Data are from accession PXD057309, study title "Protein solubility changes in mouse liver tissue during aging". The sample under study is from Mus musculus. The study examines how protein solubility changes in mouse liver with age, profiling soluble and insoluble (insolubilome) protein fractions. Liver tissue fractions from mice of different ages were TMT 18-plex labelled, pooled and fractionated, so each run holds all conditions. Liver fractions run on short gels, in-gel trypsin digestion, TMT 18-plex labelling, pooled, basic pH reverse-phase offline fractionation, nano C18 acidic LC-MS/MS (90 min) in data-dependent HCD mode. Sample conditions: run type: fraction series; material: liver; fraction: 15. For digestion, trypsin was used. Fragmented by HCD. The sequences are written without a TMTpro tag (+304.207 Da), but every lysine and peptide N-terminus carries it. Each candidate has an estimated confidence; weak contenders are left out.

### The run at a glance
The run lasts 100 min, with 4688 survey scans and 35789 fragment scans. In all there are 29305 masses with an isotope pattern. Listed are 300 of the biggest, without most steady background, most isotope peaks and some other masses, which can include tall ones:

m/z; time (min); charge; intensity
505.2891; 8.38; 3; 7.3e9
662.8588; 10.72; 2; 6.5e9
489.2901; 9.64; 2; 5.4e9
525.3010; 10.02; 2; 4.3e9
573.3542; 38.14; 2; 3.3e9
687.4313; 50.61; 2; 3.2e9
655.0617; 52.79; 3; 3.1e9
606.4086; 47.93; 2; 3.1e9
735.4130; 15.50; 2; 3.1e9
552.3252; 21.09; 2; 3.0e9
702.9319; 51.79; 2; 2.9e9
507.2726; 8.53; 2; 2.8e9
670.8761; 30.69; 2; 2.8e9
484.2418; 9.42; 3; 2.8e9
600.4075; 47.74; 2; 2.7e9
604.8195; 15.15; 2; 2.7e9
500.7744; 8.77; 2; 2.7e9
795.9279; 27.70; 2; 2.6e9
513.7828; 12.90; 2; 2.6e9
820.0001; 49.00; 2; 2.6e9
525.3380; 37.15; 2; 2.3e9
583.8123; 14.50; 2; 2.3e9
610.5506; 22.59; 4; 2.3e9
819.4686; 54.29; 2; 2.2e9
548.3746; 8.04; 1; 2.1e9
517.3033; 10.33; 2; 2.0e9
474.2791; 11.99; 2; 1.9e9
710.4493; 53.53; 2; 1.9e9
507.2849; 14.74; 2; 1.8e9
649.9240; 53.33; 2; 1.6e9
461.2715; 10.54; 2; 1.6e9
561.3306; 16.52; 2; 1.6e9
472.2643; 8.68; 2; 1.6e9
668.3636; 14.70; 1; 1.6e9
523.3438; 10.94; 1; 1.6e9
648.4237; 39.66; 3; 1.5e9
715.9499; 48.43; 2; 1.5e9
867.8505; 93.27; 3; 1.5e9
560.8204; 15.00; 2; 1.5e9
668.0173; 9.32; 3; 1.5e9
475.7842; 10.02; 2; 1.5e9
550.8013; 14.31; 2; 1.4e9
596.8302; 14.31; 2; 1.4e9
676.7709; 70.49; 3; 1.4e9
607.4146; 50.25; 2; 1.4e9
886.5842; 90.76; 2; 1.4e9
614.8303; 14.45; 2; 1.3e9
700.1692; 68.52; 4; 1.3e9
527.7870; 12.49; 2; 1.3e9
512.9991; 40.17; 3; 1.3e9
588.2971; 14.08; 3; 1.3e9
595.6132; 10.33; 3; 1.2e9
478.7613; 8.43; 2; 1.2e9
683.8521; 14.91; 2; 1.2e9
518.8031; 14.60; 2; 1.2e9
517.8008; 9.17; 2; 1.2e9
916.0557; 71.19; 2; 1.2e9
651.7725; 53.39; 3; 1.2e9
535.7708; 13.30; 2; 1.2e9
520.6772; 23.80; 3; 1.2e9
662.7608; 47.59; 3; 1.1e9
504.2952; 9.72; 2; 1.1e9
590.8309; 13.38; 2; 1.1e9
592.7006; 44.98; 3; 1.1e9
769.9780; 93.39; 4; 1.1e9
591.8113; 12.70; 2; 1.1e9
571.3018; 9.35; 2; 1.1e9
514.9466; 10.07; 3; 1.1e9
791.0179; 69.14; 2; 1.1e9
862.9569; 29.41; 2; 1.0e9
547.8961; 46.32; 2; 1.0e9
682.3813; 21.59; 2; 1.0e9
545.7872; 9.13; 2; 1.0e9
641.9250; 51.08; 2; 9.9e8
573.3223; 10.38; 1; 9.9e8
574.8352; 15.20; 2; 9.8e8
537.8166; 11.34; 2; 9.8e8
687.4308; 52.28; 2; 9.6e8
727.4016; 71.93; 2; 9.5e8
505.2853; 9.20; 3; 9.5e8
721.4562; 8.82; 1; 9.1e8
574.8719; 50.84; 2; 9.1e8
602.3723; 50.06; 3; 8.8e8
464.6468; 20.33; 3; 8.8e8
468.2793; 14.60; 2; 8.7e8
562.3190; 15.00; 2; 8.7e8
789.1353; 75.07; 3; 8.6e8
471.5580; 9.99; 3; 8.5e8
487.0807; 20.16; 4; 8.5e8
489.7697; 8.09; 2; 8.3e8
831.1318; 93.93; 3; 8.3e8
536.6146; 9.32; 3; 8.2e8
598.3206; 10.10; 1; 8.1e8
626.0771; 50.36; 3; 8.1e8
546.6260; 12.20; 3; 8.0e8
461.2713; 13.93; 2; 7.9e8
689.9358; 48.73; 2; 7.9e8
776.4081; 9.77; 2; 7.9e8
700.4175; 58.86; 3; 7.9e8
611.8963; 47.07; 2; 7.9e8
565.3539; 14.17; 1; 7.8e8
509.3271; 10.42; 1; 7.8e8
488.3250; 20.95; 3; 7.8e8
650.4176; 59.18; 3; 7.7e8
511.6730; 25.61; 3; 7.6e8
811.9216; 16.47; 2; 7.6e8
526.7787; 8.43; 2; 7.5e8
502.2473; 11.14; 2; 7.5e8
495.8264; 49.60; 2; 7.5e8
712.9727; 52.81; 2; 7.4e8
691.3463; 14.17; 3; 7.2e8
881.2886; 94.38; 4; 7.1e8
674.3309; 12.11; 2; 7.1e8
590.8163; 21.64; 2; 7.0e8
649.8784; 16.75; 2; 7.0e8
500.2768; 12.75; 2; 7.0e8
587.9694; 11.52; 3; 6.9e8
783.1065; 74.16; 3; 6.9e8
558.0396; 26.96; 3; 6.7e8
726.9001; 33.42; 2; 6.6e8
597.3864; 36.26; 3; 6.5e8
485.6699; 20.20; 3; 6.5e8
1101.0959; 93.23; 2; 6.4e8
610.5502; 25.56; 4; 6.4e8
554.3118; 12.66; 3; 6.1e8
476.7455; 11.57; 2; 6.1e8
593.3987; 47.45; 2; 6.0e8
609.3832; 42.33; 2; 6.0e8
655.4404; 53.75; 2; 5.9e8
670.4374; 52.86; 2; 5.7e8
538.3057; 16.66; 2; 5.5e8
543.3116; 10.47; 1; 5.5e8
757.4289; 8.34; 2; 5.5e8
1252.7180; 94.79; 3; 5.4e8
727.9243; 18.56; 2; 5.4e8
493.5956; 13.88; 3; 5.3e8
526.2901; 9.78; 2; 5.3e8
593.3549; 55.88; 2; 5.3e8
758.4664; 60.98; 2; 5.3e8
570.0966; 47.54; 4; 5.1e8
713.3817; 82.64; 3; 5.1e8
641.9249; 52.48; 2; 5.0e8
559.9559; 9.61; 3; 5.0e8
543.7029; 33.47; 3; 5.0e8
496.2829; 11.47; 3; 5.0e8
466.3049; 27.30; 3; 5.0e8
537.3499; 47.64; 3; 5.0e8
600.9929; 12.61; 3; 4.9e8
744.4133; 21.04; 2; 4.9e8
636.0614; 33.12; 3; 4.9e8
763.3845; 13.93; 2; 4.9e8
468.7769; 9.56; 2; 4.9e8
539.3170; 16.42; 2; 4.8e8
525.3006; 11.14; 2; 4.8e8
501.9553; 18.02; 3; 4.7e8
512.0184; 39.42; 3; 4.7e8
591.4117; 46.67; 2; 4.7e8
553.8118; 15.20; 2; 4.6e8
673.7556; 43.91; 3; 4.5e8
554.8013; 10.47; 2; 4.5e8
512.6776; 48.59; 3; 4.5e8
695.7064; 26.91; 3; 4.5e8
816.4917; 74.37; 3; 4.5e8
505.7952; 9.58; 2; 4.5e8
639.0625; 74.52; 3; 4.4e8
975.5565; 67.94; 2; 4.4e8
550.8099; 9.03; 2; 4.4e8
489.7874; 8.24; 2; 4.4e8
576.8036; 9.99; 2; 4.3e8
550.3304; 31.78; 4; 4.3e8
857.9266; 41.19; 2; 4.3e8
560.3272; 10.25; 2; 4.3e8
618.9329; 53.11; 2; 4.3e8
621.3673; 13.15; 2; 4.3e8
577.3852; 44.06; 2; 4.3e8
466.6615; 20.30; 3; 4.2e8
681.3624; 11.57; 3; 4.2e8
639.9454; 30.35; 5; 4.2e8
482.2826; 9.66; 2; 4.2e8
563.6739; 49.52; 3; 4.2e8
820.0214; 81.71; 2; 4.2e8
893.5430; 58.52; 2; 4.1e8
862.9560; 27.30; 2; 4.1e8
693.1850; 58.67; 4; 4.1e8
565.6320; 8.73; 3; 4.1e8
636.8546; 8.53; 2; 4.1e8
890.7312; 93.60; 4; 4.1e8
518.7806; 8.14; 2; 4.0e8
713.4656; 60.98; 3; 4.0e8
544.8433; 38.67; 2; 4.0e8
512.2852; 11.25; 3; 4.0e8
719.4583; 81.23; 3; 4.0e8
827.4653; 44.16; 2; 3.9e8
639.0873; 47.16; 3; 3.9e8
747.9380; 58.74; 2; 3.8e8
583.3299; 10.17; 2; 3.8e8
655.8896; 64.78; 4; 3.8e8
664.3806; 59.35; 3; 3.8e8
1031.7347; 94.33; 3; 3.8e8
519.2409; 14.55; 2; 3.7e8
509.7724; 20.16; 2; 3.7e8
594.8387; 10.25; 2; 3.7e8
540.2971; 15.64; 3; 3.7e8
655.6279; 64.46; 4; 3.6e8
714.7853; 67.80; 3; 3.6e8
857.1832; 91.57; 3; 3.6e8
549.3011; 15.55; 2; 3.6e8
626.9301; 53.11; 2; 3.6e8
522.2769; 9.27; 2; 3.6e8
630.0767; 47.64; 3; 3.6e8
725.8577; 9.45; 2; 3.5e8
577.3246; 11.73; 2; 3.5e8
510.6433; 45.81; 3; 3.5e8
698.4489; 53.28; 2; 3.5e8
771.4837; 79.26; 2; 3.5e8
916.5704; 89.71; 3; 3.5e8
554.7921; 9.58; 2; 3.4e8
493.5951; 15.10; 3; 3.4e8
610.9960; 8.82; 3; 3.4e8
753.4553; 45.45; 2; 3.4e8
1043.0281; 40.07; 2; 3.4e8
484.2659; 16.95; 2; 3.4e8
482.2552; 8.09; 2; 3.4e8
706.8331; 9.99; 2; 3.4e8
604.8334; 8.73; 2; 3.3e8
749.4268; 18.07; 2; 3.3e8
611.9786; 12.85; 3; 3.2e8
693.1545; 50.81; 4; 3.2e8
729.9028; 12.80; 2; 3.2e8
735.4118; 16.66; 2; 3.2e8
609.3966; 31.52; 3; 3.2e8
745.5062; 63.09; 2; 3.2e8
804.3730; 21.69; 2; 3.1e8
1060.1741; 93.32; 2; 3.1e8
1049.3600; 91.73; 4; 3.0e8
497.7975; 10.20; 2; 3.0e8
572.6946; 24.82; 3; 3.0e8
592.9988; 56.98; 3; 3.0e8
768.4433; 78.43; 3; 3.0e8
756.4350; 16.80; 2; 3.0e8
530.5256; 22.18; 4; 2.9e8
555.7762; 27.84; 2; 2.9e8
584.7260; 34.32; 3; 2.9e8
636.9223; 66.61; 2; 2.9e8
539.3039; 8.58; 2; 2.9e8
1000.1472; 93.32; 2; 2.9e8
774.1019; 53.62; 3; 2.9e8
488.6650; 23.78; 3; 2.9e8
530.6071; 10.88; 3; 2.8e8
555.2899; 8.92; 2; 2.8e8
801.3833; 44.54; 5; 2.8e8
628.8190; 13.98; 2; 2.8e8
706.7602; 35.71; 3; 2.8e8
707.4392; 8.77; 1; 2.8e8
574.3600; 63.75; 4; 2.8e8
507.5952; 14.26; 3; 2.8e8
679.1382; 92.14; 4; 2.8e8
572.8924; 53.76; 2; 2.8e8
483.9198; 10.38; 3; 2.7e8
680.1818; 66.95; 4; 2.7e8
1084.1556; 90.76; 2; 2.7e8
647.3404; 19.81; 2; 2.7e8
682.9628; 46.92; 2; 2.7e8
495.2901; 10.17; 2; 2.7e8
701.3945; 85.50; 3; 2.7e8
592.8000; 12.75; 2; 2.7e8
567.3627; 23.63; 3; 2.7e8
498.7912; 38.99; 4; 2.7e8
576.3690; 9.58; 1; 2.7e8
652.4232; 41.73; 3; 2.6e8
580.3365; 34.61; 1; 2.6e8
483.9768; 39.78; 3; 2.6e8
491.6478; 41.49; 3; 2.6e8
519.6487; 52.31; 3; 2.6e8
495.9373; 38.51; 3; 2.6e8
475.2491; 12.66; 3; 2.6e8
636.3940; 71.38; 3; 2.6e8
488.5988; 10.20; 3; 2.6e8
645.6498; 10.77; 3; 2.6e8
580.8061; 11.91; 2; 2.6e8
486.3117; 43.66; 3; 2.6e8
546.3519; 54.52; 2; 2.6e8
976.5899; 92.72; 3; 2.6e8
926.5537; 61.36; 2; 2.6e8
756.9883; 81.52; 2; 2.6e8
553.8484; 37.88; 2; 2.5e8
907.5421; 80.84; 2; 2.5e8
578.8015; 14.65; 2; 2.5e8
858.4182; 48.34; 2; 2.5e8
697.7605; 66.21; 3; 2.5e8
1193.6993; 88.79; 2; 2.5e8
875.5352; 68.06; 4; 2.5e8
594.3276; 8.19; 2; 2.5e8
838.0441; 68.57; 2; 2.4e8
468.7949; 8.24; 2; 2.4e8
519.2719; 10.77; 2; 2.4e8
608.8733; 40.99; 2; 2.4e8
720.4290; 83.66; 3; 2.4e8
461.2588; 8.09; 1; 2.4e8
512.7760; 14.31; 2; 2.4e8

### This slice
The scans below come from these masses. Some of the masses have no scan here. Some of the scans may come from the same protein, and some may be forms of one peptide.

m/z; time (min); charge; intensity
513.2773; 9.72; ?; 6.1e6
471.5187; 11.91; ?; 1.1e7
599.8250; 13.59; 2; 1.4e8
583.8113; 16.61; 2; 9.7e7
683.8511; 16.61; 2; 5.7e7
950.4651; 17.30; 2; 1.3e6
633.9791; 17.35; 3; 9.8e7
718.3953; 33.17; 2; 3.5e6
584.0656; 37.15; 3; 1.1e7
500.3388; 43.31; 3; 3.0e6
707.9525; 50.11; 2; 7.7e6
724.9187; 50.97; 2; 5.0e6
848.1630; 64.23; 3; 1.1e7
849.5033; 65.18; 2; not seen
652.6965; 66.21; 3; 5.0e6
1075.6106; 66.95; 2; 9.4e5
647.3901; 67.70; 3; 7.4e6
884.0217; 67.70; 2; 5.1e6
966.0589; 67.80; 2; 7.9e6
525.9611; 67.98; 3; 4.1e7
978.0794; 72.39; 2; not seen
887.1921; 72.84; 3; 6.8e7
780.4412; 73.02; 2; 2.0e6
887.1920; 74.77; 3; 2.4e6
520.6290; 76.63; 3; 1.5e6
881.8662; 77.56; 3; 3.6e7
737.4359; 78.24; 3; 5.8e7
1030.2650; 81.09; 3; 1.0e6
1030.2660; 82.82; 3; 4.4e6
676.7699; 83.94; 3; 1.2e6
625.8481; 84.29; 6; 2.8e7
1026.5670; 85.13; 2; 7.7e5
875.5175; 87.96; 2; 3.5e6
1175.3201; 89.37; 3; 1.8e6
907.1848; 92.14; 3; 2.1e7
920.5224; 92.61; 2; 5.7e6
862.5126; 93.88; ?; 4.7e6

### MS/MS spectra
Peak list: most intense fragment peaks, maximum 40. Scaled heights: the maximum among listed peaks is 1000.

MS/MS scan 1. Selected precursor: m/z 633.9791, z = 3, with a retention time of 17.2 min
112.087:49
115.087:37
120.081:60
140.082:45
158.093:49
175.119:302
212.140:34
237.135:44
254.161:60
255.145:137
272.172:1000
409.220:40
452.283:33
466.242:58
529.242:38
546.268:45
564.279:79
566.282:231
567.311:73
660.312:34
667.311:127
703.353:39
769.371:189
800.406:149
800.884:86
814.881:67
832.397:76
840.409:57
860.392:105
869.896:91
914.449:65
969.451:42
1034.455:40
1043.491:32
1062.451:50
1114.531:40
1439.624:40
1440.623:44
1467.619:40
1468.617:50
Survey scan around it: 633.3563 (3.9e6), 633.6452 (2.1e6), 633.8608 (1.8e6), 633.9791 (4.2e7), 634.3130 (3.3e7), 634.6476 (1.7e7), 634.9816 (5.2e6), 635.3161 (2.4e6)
Best match: FDSDAENPRYEPR - 0.99
From: H-2 class I histocompatibility antigen, D-B alpha chain (H2-D1, P01899) (or a close relative)
Annotation:
mz,ion
175.12,y1
272.17,y2
564.28,y4
409.22,y6^2+
466.24,y7^2+
566.28,y9^2+
667.31,y11^2+
452.28,b1
567.31,b2
769.37,b4
840.41,b5
969.45,b6
814.88,b11^2+
158.09,y1-NH3
254.16,y2-H2O
255.15,y2-NH3
546.27,y4-H2O
703.35,y5-NH3
800.41,y6-NH3
914.45,y7-NH3
1043.49,y8-NH3
1114.53,y9-NH3
660.31,b9-NH3^2+
112.09,immonium R-NH3
120.08,immonium F

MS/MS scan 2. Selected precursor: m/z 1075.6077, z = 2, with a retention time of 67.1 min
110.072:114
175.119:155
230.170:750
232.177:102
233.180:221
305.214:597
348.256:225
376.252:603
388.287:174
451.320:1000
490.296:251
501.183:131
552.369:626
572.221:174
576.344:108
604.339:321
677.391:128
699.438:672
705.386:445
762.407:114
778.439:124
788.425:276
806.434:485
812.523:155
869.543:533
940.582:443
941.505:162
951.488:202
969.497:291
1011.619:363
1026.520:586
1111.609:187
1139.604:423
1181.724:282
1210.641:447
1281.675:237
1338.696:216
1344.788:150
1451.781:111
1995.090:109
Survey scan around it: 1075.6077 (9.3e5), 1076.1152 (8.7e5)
Best match: ANNTTYGLAAGLFTK - 0.99
From: Aldehyde dehydrogenase 1A1 (Aldh1a1, P24549)
Annotation:
mz,ion
451.32,y1
552.37,y2
699.44,y3
812.52,y4
869.54,y5
940.58,y6
1011.62,y7
1181.72,y9
1344.79,y10
376.25,b1
490.30,b2
604.34,b3
705.39,b4
806.43,b5
969.50,b6
1026.52,b7
1139.60,b8
1210.64,b9
1281.68,b10
1338.70,b11
1451.78,b12
788.43,b5-H2O
951.49,b6-H2O
348.26,a1
576.34,a3
677.39,a4
778.44,a5
941.51,a6
1111.61,a8
305.21,tag ion

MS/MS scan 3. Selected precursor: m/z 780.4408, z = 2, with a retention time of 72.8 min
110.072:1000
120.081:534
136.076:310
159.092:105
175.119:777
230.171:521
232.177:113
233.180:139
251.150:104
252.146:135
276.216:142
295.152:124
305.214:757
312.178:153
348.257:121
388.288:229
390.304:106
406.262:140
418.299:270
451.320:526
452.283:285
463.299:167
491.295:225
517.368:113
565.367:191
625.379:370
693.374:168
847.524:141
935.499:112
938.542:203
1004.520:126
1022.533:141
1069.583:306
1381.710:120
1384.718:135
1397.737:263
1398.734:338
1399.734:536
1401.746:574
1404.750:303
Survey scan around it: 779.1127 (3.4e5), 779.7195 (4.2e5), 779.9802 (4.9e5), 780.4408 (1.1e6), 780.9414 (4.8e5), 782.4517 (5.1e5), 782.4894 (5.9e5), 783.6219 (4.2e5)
Best match: WMALESILHR - 0.99
From: Epidermal growth factor receptor (Egfr, Q01279)
Annotation:
mz,ion
175.12,y1
312.18,y2
625.38,y5
938.54,y8
1069.58,y9
491.30,b1
693.37,b3
935.50,b5
1022.53,b6
295.15,y2-NH3
1004.52,b6-H2O
463.30,a1
110.07,immonium H
159.09,immonium W
305.21,tag ion

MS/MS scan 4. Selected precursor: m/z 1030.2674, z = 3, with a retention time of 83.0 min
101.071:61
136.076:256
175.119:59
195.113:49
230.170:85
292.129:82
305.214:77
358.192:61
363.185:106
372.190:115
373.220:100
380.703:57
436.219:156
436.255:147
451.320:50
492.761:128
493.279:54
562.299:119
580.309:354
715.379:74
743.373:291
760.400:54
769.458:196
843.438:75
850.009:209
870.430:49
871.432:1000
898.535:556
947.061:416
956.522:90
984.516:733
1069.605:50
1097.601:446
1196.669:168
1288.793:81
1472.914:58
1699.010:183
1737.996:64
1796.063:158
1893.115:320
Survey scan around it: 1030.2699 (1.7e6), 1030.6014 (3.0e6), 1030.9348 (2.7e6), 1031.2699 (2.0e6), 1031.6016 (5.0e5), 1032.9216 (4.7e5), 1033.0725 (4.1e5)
Best match: MGSYQLLVPPPEALSKPLSVPTR - 0.99
From: Alanine--glyoxylate aminotransferase (Agxt, O35423)
Annotation:
mz,ion
175.12,y1
373.22,y3
769.46,y7
1288.79,y9
1472.91,y11
1699.01,y13
850.01,y13^2+
1796.06,y14
898.54,y14^2+
1893.12,y15
947.06,y15^2+
436.26,b1
493.28,b2
580.31,b3
743.37,b4
871.43,b5
984.52,b6
1097.60,b7
1196.67,b8
562.30,b3-H2O
715.38,a4
843.44,a5
956.52,a6
1069.61,a7
195.11,int PP
292.13,int YQ
101.07,immonium Q
136.08,immonium Y
305.21,tag ion

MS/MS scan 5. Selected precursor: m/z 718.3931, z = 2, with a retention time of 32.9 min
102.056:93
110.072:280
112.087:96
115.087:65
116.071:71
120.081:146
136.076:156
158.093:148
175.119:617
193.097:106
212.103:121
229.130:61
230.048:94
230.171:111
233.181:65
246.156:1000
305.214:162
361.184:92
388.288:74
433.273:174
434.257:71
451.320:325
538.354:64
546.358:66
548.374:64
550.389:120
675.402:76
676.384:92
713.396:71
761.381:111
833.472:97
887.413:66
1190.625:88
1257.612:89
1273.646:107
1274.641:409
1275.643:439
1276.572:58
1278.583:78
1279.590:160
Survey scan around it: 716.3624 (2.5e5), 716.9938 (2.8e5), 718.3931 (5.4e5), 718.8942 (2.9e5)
Best match: QLESAIEDAR - 0.99
From: Outer dense fiber protein 2 (Odf2, A3KGV1)
Annotation:
mz,ion
175.12,y1
246.16,y2
361.18,y3
761.38,y7
433.27,b1
546.36,b2
675.40,b3
833.47,b5
1190.63,b8
158.09,y1-NH3
229.13,y2-NH3
102.06,immonium E
112.09,immonium R-NH3
305.21,tag ion

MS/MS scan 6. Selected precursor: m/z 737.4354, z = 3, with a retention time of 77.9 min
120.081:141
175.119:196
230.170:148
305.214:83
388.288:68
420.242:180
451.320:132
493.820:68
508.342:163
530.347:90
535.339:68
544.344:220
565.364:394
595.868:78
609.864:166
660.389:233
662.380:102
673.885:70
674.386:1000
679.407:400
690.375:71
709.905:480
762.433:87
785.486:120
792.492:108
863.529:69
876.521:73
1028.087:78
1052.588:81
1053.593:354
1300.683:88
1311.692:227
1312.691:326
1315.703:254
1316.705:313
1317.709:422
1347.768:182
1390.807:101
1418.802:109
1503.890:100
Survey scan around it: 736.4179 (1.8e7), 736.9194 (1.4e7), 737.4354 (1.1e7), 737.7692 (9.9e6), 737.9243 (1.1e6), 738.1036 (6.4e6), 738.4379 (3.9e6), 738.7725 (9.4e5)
Best match: DRLLLATMEALNGGK - 0.99
From: Aldehyde dehydrogenase 1A1 (Aldh1a1, P24549)
Annotation:
mz,ion
451.32,y1
508.34,y2
565.36,y3
679.41,y4
792.49,y5
863.53,y6
420.24,b1
493.82,b6^2+
544.34,b7^2+
609.86,b8^2+
1347.77,b9
674.39,b9^2+
1418.80,b10
709.91,b10^2+
662.38,y4-NH3
785.49,b4-NH3
535.34,b7-H2O^2+
1390.81,a10
305.21,tag ion

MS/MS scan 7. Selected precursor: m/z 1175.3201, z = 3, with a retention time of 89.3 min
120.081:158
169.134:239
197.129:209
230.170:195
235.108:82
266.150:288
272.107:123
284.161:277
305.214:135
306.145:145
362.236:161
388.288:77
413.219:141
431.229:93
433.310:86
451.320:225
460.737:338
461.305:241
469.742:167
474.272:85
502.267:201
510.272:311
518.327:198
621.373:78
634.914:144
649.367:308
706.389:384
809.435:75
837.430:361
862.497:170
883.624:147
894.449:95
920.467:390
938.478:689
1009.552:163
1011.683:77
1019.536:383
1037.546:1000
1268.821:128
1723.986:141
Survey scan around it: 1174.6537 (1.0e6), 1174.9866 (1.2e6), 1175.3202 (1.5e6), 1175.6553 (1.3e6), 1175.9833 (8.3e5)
Best match: GVGMGMTVP(+15.99)VSFAVFPNEDGSLQKK - 0.90
From: Heme-binding protein 1 (Hebp1, A0A140T8J4)
Annotation:
mz,ion
451.32,y1
883.62,y2
1011.68,y3
1268.82,y6
634.91,y6^2+
1723.99,y10
862.50,y10^2+
362.24,b1
461.31,b2
518.33,b3
649.37,b4
706.39,b5
837.43,b6
938.48,b7
1037.55,b8
920.47,b7-H2O
1019.54,b8-H2O
433.31,a2
621.37,a4
809.44,a6
1009.55,a8
235.11,int SF
306.15,int SFA
120.08,immonium F
305.21,tag ion

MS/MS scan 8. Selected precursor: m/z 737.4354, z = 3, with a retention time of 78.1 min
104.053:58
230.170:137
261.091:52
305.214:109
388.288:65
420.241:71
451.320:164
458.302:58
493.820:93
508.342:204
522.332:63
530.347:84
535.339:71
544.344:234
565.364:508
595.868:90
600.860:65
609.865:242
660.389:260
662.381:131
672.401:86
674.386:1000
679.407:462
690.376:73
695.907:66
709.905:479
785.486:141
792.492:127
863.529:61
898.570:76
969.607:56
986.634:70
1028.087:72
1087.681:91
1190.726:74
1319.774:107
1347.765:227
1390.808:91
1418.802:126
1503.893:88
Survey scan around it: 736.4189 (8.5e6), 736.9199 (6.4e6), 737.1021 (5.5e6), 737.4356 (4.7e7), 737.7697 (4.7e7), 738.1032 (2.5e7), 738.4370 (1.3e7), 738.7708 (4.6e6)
The same precursor as scan 6 and at about the same time. Shared peaks include scan 6's b10, b10^2+, y1, y2, y3, y4, y5 and y6.
Best match: DRLLLATMEALNGGK - 0.99
From: Aldehyde dehydrogenase 1A1 (Aldh1a1, P24549)
Annotation:
mz,ion
451.32,y1
508.34,y2
565.36,y3
679.41,y4
792.49,y5
863.53,y6
420.24,b1
458.30,b5^2+
986.63,b6
493.82,b6^2+
1087.68,b7
544.34,b7^2+
609.87,b8^2+
1347.77,b9
674.39,b9^2+
1418.80,b10
709.91,b10^2+
662.38,y4-NH3
672.40,b3-NH3
785.49,b4-NH3
898.57,b5-NH3
969.61,b6-NH3
535.34,b7-H2O^2+
600.86,b8-H2O^2+
1319.77,a9
1390.81,a10
261.09,int ME
104.05,immonium M
305.21,tag ion

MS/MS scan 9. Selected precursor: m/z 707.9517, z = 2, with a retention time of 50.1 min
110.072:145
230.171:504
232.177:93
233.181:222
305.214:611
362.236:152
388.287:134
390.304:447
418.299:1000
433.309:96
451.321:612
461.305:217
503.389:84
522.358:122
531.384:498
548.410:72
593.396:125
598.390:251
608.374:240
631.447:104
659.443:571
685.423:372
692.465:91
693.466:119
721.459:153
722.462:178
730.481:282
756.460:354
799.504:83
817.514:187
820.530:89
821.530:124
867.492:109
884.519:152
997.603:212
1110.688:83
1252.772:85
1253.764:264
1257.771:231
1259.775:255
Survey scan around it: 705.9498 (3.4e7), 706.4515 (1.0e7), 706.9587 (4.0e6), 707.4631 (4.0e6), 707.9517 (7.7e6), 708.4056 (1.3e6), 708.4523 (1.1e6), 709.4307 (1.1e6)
Best match: LLQASFK - 0.99
From: Microtubule-associated protein RP/EB family member 2 (Mapre2, Q8R001)
Annotation:
mz,ion
451.32,y1
598.39,y2
685.42,y3
756.46,y4
884.52,y5
997.60,y6
418.30,b1
531.38,b2
659.44,b3
730.48,b4
817.51,b5
433.31,y1-H2O
867.49,y5-NH3
799.50,b5-H2O
390.30,a1
503.39,a2
631.45,a3
305.21,tag ion
Likely interfering peptide: GVFIVAAK, 2+, precursor 706.96. Ions: b2 461.31, y2 522.36, y3 593.40, b3 608.37, y4 692.47, b4 721.46, b5 820.53

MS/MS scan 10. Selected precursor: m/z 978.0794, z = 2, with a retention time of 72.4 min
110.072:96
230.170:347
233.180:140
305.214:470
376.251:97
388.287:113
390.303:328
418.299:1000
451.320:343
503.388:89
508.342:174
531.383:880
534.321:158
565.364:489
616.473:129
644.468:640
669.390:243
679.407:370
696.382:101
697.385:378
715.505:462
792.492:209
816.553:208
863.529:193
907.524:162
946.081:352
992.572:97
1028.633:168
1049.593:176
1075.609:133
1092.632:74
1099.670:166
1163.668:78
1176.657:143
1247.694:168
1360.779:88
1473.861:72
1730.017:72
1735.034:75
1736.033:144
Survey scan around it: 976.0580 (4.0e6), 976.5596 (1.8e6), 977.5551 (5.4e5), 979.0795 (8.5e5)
Compared with scan 6, this peptide measures about 255.14 Da lighter. Recurring here: scan 6's y1, y2, y3, y4, y5 and y6. Moved by the same mass: scan 6's b9 to 1092.63 (b7 here), b10 to 1163.67 (b8 here).
Best match: LLLATM(+15.99)EALNGGK - 0.99
From: Aldehyde dehydrogenase 1A1 (Aldh1a1, P24549)
Annotation:
mz,ion
451.32,y1
508.34,y2
565.36,y3
679.41,y4
792.49,y5
863.53,y6
992.57,y7
418.30,b1
531.38,b2
644.47,b3
715.51,b4
816.55,b5
1092.63,b7
1163.67,b8
1075.61,y8-CH4SO
1176.66,y9-CH4SO
1247.69,y10-CH4SO
1360.78,y11-CH4SO
1473.86,y12-CH4SO
1028.63,b7-CH4SO
1099.67,b8-CH4SO
390.30,a1
503.39,a2
616.47,a3
946.08,precursor-CH4SO^2+
305.21,tag ion

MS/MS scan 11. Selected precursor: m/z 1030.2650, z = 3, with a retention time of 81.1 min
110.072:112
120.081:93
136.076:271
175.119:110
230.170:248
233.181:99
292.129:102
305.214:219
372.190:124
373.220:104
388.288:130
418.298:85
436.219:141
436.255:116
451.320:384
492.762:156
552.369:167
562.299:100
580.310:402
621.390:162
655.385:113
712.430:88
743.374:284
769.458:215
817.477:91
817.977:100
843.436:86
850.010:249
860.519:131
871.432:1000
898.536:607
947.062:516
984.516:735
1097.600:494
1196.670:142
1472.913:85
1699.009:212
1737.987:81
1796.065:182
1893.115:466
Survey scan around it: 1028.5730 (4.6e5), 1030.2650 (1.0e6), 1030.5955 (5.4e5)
Same precursor as scan 4, but 2 min earlier. Recurring here: that scan's y7, y11, y13, y13^2+, y14, y14^2+, y15 and y15^2+.
Best match: MGSYQLLVPPPEALSKPLSVPTR - 0.99
From: Alanine--glyoxylate aminotransferase (Agxt, O35423)
Annotation:
mz,ion
175.12,y1
373.22,y3
769.46,y7
1472.91,y11
1699.01,y13
850.01,y13^2+
1796.07,y14
898.54,y14^2+
1893.12,y15
947.06,y15^2+
436.26,b1
580.31,b3
743.37,b4
871.43,b5
984.52,b6
1097.60,b7
1196.67,b8
655.39,y6-NH3
562.30,b3-H2O
843.44,a5
292.13,int YQ
136.08,immonium Y
305.21,tag ion

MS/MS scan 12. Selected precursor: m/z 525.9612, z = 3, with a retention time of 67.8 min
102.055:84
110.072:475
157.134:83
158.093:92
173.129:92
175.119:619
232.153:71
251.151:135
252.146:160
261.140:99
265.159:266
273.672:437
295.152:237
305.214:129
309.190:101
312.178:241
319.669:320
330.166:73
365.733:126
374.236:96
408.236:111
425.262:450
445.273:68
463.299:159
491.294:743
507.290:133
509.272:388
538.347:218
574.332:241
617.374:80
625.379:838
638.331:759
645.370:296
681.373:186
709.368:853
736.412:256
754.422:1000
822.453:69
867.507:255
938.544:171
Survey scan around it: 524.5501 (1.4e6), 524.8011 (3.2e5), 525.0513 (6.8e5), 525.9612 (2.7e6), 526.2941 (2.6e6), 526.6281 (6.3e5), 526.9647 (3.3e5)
Relative to scan 3, this peptide measures about 15.99 Da heavier. Recurring here: scan 3's b1, y1, y2, y5 and y8. Moved by the same mass: scan 3's b3 to 709.37.
Best match: WM(+15.99)ALESILHR - 0.99
From: Epidermal growth factor receptor (Egfr, Q01279)
Annotation:
mz,ion
175.12,y1
312.18,y2
425.26,y3
538.35,y4
625.38,y5
754.42,y6
867.51,y7
938.54,y8
491.29,b1
638.33,b2
709.37,b3
822.45,b4
158.09,y1-NH3
295.15,y2-NH3
408.24,y3-NH3
736.41,y6-H2O
574.33,b2-CH4SO
645.37,b3-CH4SO
463.30,a1
681.37,a3
251.15,int LH
330.17,int LES
102.06,immonium E
110.07,immonium H
305.21,tag ion

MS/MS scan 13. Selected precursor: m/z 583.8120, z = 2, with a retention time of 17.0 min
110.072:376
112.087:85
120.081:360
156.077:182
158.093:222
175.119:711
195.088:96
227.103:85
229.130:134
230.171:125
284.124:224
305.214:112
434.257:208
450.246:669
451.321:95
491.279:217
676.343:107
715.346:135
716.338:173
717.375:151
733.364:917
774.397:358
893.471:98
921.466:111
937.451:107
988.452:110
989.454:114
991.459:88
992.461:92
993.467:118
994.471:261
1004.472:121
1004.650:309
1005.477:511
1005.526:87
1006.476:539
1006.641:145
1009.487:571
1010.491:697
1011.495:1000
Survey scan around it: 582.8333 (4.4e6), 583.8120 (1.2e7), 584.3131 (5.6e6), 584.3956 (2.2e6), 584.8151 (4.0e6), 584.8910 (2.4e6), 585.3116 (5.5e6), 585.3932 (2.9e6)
Best match: EGPEGFAR - 0.99
From: Pyruvate carboxylase, mitochondrial (Pc, Q05920)
Annotation:
mz,ion
175.12,y1
450.25,y4
676.34,y6
733.36,y7
434.26,b1
491.28,b2
717.38,b4
774.40,b5
921.47,b6
158.09,y1-NH3
229.13,y2-NH3
716.34,y7-NH3
893.47,a6
227.10,int PE
284.12,int GPE
112.09,immonium R-NH3
120.08,immonium F
305.21,tag ion

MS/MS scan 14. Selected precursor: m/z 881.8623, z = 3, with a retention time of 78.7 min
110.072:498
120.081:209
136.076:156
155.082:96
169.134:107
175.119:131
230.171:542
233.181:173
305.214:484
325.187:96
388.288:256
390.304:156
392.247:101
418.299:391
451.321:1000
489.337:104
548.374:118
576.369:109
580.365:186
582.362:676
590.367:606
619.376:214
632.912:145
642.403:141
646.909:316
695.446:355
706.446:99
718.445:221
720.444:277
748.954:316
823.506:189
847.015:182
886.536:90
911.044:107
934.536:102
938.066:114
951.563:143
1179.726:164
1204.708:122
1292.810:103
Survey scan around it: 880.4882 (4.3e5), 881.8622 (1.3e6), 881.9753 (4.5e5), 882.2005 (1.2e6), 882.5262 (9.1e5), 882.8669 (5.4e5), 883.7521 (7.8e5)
Best match: IAKEEIFGPVQQIMK - 0.99
From: Aldehyde dehydrogenase 1A1 (Aldh1a1, P24549) (or a close relative)
Annotation:
mz,ion
451.32,y1
582.36,y2
695.45,y3
823.51,y4
951.56,y5
1204.71,y8
418.30,b1
489.34,b2
1179.73,b5
590.37,b5^2+
1292.81,b6
646.91,b6^2+
720.44,b7^2+
748.95,b8^2+
847.02,b10^2+
911.04,b11^2+
934.54,y5-NH3
390.30,a1
155.08,int GP
325.19,int PVQ
120.08,immonium F
305.21,tag ion

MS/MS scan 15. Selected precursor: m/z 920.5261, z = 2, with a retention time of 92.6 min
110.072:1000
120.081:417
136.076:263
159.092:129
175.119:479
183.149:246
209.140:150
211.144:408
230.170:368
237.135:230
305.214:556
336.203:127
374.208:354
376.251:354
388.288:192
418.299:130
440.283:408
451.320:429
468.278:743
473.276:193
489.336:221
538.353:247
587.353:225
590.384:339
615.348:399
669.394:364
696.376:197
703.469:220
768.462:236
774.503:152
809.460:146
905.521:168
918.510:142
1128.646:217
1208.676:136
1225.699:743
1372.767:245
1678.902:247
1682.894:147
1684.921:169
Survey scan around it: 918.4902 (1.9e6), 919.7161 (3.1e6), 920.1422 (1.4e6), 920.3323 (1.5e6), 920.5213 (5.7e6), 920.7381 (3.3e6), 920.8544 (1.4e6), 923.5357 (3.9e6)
Best match: YFPPLGSIMILER - 0.99
From: Polynucleotide 5'-hydroxyl-kinase NOL9 (Nol9, Q3TZX8)
Annotation:
mz,ion
175.12,y1
918.51,y8
1128.65,y10
1225.70,y11
1372.77,y12
468.28,b1
615.35,b2
809.46,b4
1208.68,y11-NH3
440.28,a1
587.35,a2
120.08,immonium F
136.08,immonium Y
305.21,tag ion

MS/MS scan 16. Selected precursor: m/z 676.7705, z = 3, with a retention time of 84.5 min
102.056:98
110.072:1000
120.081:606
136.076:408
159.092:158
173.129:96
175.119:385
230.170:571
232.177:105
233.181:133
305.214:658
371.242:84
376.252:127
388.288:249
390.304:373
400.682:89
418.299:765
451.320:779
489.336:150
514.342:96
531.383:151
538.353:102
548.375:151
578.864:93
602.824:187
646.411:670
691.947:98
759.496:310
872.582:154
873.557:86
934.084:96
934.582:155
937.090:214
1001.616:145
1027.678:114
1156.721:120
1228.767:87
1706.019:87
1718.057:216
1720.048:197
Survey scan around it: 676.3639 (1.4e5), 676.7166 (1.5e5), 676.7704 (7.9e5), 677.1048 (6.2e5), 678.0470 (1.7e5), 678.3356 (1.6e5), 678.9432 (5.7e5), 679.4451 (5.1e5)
Best match: ILDLIESGKK - 0.99
From: Aldehyde dehydrogenase 1A1 (Aldh1a1, P24549)
Annotation:
mz,ion
451.32,y1
1027.68,y4
514.34,y4^2+
1156.72,y5
578.86,y5^2+
691.95,y7^2+
418.30,b1
531.38,b2
646.41,b3
759.50,b4
872.58,b5
1001.62,b6
390.30,a1
102.06,immonium E
305.21,tag ion

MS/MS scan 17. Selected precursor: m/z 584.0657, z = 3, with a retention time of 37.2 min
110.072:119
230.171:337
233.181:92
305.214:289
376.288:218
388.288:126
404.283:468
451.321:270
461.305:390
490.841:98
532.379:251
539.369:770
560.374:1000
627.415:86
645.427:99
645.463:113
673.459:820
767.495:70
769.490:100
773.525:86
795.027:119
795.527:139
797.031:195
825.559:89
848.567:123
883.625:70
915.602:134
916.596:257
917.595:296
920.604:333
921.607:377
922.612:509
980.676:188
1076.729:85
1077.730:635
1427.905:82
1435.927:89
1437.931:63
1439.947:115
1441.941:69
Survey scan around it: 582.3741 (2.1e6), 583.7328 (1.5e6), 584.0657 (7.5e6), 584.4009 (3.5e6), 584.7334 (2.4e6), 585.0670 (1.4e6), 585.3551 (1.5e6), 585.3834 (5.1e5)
Best match: VGVIPPKK - 0.99
From: Ubiquitin carboxyl-terminal hydrolase 12 (Usp12, Q9D9M2) (or a close relative)
Annotation:
mz,ion
451.32,y1
883.63,y2
980.68,y3
490.84,y3^2+
1077.73,y4
539.37,y4^2+
404.28,b1
461.31,b2
560.37,b3
673.46,b4
376.29,a1
532.38,a3
645.46,a4
627.42,int PPK
305.21,tag ion

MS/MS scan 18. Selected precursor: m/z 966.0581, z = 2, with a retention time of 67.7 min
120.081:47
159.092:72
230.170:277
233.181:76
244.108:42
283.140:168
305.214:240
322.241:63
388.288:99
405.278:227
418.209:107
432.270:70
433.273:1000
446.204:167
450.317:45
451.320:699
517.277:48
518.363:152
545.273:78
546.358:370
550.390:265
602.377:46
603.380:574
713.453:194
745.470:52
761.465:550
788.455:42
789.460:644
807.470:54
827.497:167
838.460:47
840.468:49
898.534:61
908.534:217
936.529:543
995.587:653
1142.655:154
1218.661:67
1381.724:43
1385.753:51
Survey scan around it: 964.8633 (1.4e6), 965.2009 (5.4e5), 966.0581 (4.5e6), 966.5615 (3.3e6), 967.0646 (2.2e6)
Best match: QIGWFPANYVK - 0.99
From: Intersectin-1 (Itsn1, Q9Z0R4)
Annotation:
mz,ion
451.32,y1
550.39,y2
713.45,y3
827.50,y4
898.53,y5
995.59,y6
1142.66,y7
1385.75,y9
433.27,b1
546.36,b2
603.38,b3
789.46,b4
936.53,b5
1218.66,b8
1381.72,b9
405.28,a1
518.36,a2
761.47,a4
908.53,a5
244.11,int GW
283.14,int PAN
446.20,int PANY
545.27,int PANYV
120.08,immonium F
159.09,immonium W
305.21,tag ion

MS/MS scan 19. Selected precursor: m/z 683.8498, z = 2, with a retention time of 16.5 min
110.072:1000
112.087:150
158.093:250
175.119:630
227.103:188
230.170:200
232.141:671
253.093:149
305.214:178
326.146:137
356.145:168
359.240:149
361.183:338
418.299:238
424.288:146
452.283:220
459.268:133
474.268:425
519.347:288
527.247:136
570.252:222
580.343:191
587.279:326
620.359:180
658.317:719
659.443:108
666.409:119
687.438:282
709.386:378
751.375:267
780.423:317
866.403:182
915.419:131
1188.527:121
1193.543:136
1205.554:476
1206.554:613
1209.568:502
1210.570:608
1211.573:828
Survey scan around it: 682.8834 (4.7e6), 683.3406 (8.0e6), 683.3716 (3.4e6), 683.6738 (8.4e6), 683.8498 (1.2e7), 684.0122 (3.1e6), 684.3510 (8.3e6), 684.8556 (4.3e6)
Best match: FQEAPEEGR - 0.99
From: Flavin-containing monooxygenase 5 (Fmo5, P97872)
Annotation:
mz,ion
175.12,y1
232.14,y2
361.18,y3
587.28,y5
658.32,y6
915.42,y8
452.28,b1
580.34,b2
709.39,b3
780.42,b4
158.09,y1-NH3
570.25,y5-NH3
424.29,a1
356.15,int PEE
112.09,immonium R-NH3
305.21,tag ion

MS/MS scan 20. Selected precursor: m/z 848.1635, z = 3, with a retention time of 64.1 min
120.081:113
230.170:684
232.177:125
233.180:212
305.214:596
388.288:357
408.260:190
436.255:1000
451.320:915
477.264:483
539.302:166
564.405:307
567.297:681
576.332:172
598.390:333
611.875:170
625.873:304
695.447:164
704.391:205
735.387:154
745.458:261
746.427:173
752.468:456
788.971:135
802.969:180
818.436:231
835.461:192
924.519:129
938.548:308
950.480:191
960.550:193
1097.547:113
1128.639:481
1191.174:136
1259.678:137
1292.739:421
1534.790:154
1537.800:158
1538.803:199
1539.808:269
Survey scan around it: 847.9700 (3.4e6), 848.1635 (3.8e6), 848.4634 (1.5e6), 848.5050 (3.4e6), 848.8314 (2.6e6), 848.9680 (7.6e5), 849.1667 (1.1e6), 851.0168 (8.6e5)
Best match: GDVQNKPSGLWGMLK - 0.99
From: Golgi pH regulator (Gpr89, Q8BS95)
Annotation:
mz,ion
451.32,y1
564.41,y2
695.45,y3
752.47,y4
938.55,y5
1292.74,y9
477.26,b2
576.33,b3
704.39,b4
818.44,b5
625.87,b6^2+
746.43,b9^2+
802.97,b10^2+
924.52,b12^2+
305.21,tag ion
Likely interfering peptide: MMPASQFFK, 2+, precursor 847.97. Ions: b2 567.30, y2 598.39, b4 735.39, y3 745.46, b6 950.48, y5 960.55, b7 1097.55, y7 1128.64, y8 1259.68

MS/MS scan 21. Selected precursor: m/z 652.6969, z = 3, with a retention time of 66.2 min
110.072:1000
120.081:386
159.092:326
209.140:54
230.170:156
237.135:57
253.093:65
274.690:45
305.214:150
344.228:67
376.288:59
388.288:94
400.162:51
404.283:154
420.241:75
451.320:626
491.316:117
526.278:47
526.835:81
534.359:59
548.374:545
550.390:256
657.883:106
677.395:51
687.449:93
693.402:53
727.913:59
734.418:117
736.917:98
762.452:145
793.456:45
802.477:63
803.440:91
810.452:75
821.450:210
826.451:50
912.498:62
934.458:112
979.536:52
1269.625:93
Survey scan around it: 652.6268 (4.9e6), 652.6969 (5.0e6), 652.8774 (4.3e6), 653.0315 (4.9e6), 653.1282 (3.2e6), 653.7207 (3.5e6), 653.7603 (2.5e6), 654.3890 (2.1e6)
Best match: VSWGSWFDHVK - 0.99
From: Sulfotransferase 1C2 (Sult1c2, Q9D939)
Annotation:
mz,ion
451.32,y1
550.39,y2
687.45,y3
344.23,y3^2+
802.48,y4
404.28,b1
491.32,b2
677.40,b3
734.42,b4
821.45,b5
1269.63,b8
803.44,b5-H2O
376.29,a1
793.46,a5
209.14,int HV-CO
237.14,int HV
253.09,int DH
400.16,int FDH
110.07,immonium H
120.08,immonium F
159.09,immonium W
305.21,tag ion

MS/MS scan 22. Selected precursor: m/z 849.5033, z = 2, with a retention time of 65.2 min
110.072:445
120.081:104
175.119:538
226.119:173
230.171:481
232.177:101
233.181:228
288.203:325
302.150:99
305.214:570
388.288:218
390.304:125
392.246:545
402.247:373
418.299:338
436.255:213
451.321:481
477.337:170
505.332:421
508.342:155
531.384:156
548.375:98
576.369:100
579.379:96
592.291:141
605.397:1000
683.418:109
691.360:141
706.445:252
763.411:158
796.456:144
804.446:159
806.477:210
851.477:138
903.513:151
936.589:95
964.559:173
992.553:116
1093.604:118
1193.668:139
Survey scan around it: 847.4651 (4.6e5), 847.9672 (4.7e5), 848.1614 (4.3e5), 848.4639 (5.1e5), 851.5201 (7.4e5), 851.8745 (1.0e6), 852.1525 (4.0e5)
Best match: SLPFGWTPGK - 0.99
From: Eosinophil peroxidase (Epx, P49290)
Annotation:
mz,ion
451.32,y1
508.34,y2
605.40,y3
706.45,y4
1193.67,y8
392.25,b1
505.33,b2
806.48,b5
992.55,b6
1093.60,b7
477.34,a2
964.56,a6
302.15,int PFG
120.08,immonium F
305.21,tag ion

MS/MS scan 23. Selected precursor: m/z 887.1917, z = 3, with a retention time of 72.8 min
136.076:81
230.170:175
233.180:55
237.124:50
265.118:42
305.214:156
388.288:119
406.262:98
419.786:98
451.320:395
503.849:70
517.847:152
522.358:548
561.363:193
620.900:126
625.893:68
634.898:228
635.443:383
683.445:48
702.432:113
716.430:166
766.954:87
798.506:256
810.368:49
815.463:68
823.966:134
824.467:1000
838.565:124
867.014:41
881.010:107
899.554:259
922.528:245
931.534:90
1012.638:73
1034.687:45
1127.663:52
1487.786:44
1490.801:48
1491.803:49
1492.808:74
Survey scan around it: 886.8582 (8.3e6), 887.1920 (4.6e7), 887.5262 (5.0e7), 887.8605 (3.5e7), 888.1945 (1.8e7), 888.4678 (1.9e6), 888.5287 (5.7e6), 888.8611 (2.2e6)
Best match: TKPVSFYTDITYLAK - 0.99
From: Alanine--glyoxylate aminotransferase (Agxt, O35423)
Annotation:
mz,ion
451.32,y1
522.36,y2
635.44,y3
798.51,y4
899.55,y5
1012.64,y6
1127.66,y7
406.26,b1
838.57,b2
419.79,b2^2+
1034.69,b4
517.85,b4^2+
561.36,b5^2+
634.90,b6^2+
716.43,b7^2+
766.95,b8^2+
824.47,b9^2+
881.01,b10^2+
931.53,b11^2+
625.89,b6-H2O^2+
815.46,b9-H2O^2+
922.53,b11-H2O^2+
237.12,int YT-CO
265.12,int YT
136.08,immonium Y
305.21,tag ion

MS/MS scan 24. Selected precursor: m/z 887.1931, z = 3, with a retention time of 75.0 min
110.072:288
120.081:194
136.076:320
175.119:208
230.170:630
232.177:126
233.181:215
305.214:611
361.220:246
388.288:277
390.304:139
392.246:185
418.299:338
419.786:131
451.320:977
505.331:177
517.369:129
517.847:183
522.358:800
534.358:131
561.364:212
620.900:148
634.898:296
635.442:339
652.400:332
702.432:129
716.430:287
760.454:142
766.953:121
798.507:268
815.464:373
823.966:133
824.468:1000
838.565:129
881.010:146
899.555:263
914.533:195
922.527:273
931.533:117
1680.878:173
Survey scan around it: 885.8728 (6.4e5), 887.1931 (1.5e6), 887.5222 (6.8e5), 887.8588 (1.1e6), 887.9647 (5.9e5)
The same precursor as scan 23, but 2 min later. Shared peaks include that scan's b9^2+, b10^2+, b11^2+, y1, y2, y3, y4 and y5.
Best match: TKPVSFYTDITYLAK - 0.99
From: Alanine--glyoxylate aminotransferase (Agxt, O35423)
Annotation:
mz,ion
451.32,y1
522.36,y2
635.44,y3
798.51,y4
899.56,y5
838.57,b2
419.79,b2^2+
517.85,b4^2+
561.36,b5^2+
634.90,b6^2+
716.43,b7^2+
766.95,b8^2+
824.47,b9^2+
881.01,b10^2+
931.53,b11^2+
505.33,y2-NH3
815.46,b9-H2O^2+
922.53,b11-H2O^2+
120.08,immonium F
136.08,immonium Y
305.21,tag ion

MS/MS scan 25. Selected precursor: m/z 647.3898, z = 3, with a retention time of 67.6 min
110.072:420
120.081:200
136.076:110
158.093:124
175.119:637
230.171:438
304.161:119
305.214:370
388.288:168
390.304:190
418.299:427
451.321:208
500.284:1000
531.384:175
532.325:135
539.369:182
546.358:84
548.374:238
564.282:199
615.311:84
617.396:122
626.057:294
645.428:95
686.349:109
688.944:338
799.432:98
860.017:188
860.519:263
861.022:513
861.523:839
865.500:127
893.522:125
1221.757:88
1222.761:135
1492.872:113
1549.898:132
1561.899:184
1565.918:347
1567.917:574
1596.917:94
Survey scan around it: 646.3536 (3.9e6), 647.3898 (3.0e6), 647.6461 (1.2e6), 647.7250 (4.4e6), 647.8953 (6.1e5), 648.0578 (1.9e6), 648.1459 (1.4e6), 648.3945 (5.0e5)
Best match: LLNKLADLM(+15.99)ER - 0.99
From: Aldehyde dehydrogenase 1A1 (Aldh1a1, P24549) (or a close relative)
Annotation:
mz,ion
175.12,y1
304.16,y2
564.28,y4
418.30,b1
531.38,b2
645.43,b3
539.37,b4^2+
688.94,b7^2+
158.09,y1-NH3
500.28,y4-CH4SO
615.31,y5-CH4SO
686.35,y6-CH4SO
799.43,y7-CH4SO
390.30,a1
626.06,precursor-CH4SO^3+
305.21,tag ion

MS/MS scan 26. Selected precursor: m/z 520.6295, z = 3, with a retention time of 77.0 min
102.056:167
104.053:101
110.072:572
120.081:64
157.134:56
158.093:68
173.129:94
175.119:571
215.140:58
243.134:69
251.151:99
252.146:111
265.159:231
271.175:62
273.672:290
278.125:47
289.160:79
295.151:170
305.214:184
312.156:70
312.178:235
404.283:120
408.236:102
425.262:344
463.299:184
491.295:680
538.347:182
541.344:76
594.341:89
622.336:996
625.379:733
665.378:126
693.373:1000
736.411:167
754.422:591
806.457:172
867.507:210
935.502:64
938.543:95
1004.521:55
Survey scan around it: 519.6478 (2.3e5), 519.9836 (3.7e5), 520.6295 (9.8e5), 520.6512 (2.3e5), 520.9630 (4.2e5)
The same neutral mass as scan 3, at another charge, but 4 min later. The peaks in common include that scan's b1, b3, b5, y1, y2, y5 and y8.
Best match: WMALESILHR - 0.99
From: Epidermal growth factor receptor (Egfr, Q01279)
Annotation:
mz,ion
175.12,y1
312.18,y2
425.26,y3
538.35,y4
625.38,y5
754.42,y6
867.51,y7
938.54,y8
491.30,b1
622.34,b2
693.37,b3
806.46,b4
935.50,b5
158.09,y1-NH3
295.15,y2-NH3
408.24,y3-NH3
736.41,y6-H2O
1004.52,b6-H2O
463.30,a1
594.34,a2
665.38,a3
215.14,int LE-CO
243.13,int LE
251.15,int LH
102.06,immonium E
104.05,immonium M
110.07,immonium H
305.21,tag ion

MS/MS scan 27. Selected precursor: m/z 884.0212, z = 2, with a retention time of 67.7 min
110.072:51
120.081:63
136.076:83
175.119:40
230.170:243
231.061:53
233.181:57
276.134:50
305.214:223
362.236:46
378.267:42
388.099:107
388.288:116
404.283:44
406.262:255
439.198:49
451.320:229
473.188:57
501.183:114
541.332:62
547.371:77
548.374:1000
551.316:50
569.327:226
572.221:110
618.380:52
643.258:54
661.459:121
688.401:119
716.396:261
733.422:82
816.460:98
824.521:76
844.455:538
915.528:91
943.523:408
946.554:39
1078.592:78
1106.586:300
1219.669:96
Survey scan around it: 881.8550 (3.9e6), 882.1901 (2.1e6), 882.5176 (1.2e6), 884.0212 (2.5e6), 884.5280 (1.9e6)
Best match: TYFQVYLPK - 0.99
From: AN1-type zinc finger protein 1 (Zfand1, Q8BFR6)
Annotation:
mz,ion
451.32,y1
548.37,y2
661.46,y3
824.52,y4
406.26,b1
569.33,b2
716.40,b3
844.46,b4
943.52,b5
1106.59,b6
1219.67,b7
551.32,b2-H2O
378.27,a1
541.33,a2
688.40,a3
816.46,a4
915.53,a5
1078.59,a6
276.13,int FQ
439.20,int YFQ
120.08,immonium F
136.08,immonium Y
305.21,tag ion

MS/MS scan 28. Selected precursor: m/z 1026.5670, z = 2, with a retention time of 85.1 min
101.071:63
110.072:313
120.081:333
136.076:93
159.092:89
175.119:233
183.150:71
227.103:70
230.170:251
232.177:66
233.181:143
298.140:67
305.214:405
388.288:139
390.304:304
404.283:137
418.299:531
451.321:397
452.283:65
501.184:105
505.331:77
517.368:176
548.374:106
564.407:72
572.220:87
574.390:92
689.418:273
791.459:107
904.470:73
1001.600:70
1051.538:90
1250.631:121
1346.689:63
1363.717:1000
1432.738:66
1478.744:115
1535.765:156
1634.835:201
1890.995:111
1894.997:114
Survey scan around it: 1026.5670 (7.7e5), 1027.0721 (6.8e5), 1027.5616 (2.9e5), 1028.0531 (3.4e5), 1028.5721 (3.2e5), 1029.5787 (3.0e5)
Best match: IVGDLAQFMVQNGLSR - 0.99
From: Pyruvate carboxylase, mitochondrial (Pc, Q05920)
Annotation:
mz,ion
175.12,y1
904.47,y8
1051.54,y9
1250.63,y11
1363.72,y12
1478.74,y13
1535.77,y14
1634.84,y15
418.30,b1
517.37,b2
574.39,b3
689.42,b4
1001.60,b7
1346.69,y12-NH3
390.30,a1
101.07,immonium Q
120.08,immonium F
305.21,tag ion

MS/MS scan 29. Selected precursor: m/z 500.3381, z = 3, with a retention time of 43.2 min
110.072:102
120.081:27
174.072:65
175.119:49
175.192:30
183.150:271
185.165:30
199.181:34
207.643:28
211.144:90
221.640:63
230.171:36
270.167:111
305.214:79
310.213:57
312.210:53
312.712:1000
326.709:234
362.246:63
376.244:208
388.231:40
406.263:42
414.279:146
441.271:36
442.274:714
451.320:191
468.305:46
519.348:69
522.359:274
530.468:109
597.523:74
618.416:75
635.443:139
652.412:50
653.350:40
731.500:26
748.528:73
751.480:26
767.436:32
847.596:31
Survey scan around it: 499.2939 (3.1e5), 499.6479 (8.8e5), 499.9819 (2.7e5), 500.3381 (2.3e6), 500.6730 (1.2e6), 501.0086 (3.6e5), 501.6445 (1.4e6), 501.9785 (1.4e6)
Best match: HPIVLLAK - 0.99
From: Chitobiosyldiphosphodolichol beta-mannosyltransferase (Alg1, Q921Q3)
Annotation:
mz,ion
451.32,y1
522.36,y2
635.44,y3
748.53,y4
847.60,y5
442.27,b1
221.64,b1^2+
270.17,b2^2+
652.41,b3
326.71,b3^2+
751.48,b4
376.24,b4^2+
618.42,y3-NH3
731.50,y4-NH3
414.28,a1
183.15,int PI-CO
211.14,int PI
310.21,int PIV
110.07,immonium H
305.21,tag ion

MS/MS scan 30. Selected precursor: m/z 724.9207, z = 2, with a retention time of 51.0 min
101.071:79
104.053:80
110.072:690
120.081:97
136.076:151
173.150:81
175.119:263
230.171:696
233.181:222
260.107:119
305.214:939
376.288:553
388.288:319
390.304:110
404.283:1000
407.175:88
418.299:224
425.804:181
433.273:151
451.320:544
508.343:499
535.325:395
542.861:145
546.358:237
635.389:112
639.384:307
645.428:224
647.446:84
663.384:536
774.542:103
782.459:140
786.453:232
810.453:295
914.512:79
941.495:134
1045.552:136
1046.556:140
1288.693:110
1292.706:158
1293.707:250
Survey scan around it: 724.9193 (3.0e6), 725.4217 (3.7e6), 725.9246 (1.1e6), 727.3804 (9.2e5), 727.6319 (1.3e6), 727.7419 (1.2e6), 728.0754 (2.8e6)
Best match: VMQFMGK - 0.99
From: Sulfotransferase 1C2 (Sult1c2, Q9D939)
Annotation:
mz,ion
451.32,y1
508.34,y2
639.38,y3
786.45,y4
914.51,y5
1045.55,y6
404.28,b1
535.33,b2
663.38,b3
810.45,b4
941.50,b5
376.29,a1
635.39,a3
782.46,a4
260.11,int MQ
407.18,int MQF
101.07,immonium Q
104.05,immonium M
120.08,immonium F
305.21,tag ion
1046.56,y6 M+1

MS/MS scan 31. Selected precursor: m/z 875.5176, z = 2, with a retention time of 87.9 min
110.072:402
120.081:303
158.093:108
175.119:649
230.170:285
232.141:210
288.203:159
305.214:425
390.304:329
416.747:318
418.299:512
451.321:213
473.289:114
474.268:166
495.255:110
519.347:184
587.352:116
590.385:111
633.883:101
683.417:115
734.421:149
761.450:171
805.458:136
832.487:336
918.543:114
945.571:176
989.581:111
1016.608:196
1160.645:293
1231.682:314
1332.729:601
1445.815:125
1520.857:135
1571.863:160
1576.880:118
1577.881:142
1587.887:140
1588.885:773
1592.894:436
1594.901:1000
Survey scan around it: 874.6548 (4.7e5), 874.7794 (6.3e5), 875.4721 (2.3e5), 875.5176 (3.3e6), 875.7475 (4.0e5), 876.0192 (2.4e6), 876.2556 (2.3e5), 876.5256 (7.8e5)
Best match: LTAGNALAFLGLER - 0.99
From: 2-amino-3-carboxymuconate-6-semialdehyde decarboxylase (Acmsd, Q8R519)
Annotation:
mz,ion
175.12,y1
474.27,y4
587.35,y5
734.42,y6
805.46,y7
918.54,y8
989.58,y9
1160.65,y11
1231.68,y12
1332.73,y13
418.30,b1
519.35,b2
590.39,b3
761.45,b5
832.49,b6
945.57,b7
1016.61,b8
158.09,y1-NH3
390.30,a1
120.08,immonium F
305.21,tag ion

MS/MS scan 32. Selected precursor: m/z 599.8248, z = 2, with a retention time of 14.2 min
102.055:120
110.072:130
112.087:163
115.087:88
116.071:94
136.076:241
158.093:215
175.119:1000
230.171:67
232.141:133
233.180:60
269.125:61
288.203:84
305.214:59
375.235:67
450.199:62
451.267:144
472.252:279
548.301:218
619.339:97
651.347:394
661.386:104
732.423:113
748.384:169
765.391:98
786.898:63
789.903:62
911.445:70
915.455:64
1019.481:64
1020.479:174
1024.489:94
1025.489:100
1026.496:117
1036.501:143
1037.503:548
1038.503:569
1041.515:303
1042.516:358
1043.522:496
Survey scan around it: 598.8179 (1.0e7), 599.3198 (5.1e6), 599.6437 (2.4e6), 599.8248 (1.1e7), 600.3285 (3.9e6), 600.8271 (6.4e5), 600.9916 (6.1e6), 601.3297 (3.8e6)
Best match: ENAEYLR - 0.99
From: Epidermal growth factor receptor (Egfr, Q01279) (or a close relative)
Annotation:
mz,ion
175.12,y1
288.20,y2
451.27,y3
651.35,y5
765.39,y6
548.30,b2
619.34,b3
748.38,b4
911.45,b5
158.09,y1-NH3
102.06,immonium E
112.09,immonium R-NH3
136.08,immonium Y
305.21,tag ion

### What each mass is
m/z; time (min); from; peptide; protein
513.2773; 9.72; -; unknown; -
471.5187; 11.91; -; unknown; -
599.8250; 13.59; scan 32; ENAEYLR; Egfr (or a close relative)
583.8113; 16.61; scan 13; EGPEGFAR; Pc
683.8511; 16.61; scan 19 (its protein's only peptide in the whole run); FQEAPEEGR; Fmo5 (rests on one peptide)
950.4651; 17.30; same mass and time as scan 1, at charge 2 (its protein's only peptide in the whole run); FDSDAENPRYEPR; H2-D1 (or a close relative) (rests on one peptide)
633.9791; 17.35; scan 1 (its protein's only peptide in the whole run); FDSDAENPRYEPR; H2-D1 (or a close relative) (rests on one peptide)
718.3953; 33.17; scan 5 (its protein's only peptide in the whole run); QLESAIEDAR; Odf2 (rests on one peptide)
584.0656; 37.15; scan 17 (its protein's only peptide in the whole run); VGVIPPKK; Usp12 (or a close relative) (rests on one peptide)
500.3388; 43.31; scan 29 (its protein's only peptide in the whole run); HPIVLLAK; Alg1 (rests on one peptide)
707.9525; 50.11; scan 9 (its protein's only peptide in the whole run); LLQASFK; Mapre2 (rests on one peptide)
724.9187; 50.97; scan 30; VMQFMGK; Sult1c2
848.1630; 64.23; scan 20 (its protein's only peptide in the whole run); GDVQNKPSGLWGMLK; Gpr89 (rests on one peptide)
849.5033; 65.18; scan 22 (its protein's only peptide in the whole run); SLPFGWTPGK; Epx (rests on one peptide)
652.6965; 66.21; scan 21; VSWGSWFDHVK; Sult1c2
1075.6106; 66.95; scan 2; ANNTTYGLAAGLFTK; Aldh1a1
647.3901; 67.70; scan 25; LLNKLADLM(+15.99)ER; Aldh1a1 (or a close relative)
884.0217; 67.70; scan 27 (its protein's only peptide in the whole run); TYFQVYLPK; Zfand1 (rests on one peptide)
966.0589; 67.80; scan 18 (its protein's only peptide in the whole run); QIGWFPANYVK; Itsn1 (rests on one peptide)
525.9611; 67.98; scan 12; WM(+15.99)ALESILHR; Egfr
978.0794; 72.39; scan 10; LLLATM(+15.99)EALNGGK; Aldh1a1
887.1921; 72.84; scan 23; TKPVSFYTDITYLAK; Agxt
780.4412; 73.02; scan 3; WMALESILHR; Egfr
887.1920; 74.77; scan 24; TKPVSFYTDITYLAK; Agxt
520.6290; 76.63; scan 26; WMALESILHR; Egfr
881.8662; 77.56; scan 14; IAKEEIFGPVQQIMK; Aldh1a1 (or a close relative)
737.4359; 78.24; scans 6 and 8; DRLLLATMEALNGGK; Aldh1a1
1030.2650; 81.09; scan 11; MGSYQLLVPPPEALSKPLSVPTR; Agxt
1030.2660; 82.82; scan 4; MGSYQLLVPPPEALSKPLSVPTR; Agxt
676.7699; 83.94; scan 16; ILDLIESGKK; Aldh1a1
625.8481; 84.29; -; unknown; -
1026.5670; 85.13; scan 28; IVGDLAQFMVQNGLSR; Pc
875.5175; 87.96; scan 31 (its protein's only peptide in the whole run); LTAGNALAFLGLER; Acmsd (rests on one peptide)
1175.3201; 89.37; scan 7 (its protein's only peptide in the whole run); GVGMGMTVP(+15.99)VSFAVFPNEDGSLQKK; Hebp1 (rests on one peptide)
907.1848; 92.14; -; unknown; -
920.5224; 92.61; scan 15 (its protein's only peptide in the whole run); YFPPLGSIMILER; Nol9 (rests on one peptide)
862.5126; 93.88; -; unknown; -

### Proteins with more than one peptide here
- Scans 2, 6, 8, 10, 14, 16 and 25: 6 peptides of Aldehyde dehydrogenase 1A1 (Aldh1a1, P24549). These scans cover residues 88-113, 354-363, 396-410 and 421-435 of its 501 residues. 2 of the peptides could also come from a close relative.
- Scans 3, 12, 26 and 32: 2 peptides of Epidermal growth factor receptor (Egfr, Q01279). These scans cover residues 882-891 and 1193-1199 of its 1210 residues. 1 of the peptides could also come from a close relative.
- Scans 4, 11, 23 and 24: 2 peptides of Alanine--glyoxylate aminotransferase (Agxt, O35423). These scans cover residues 23-45 and 257-271 of its 414 residues.
- Scans 13 and 28: 2 peptides of Pyruvate carboxylase, mitochondrial (Pc, Q05920). These scans cover residues 548-555 and 913-928 of its 1178 residues.
- Scans 21 and 30: 2 peptides of Sulfotransferase 1C2 (Sult1c2, Q9D939). These scans cover residues 168-178 and 208-214 of its 296 residues.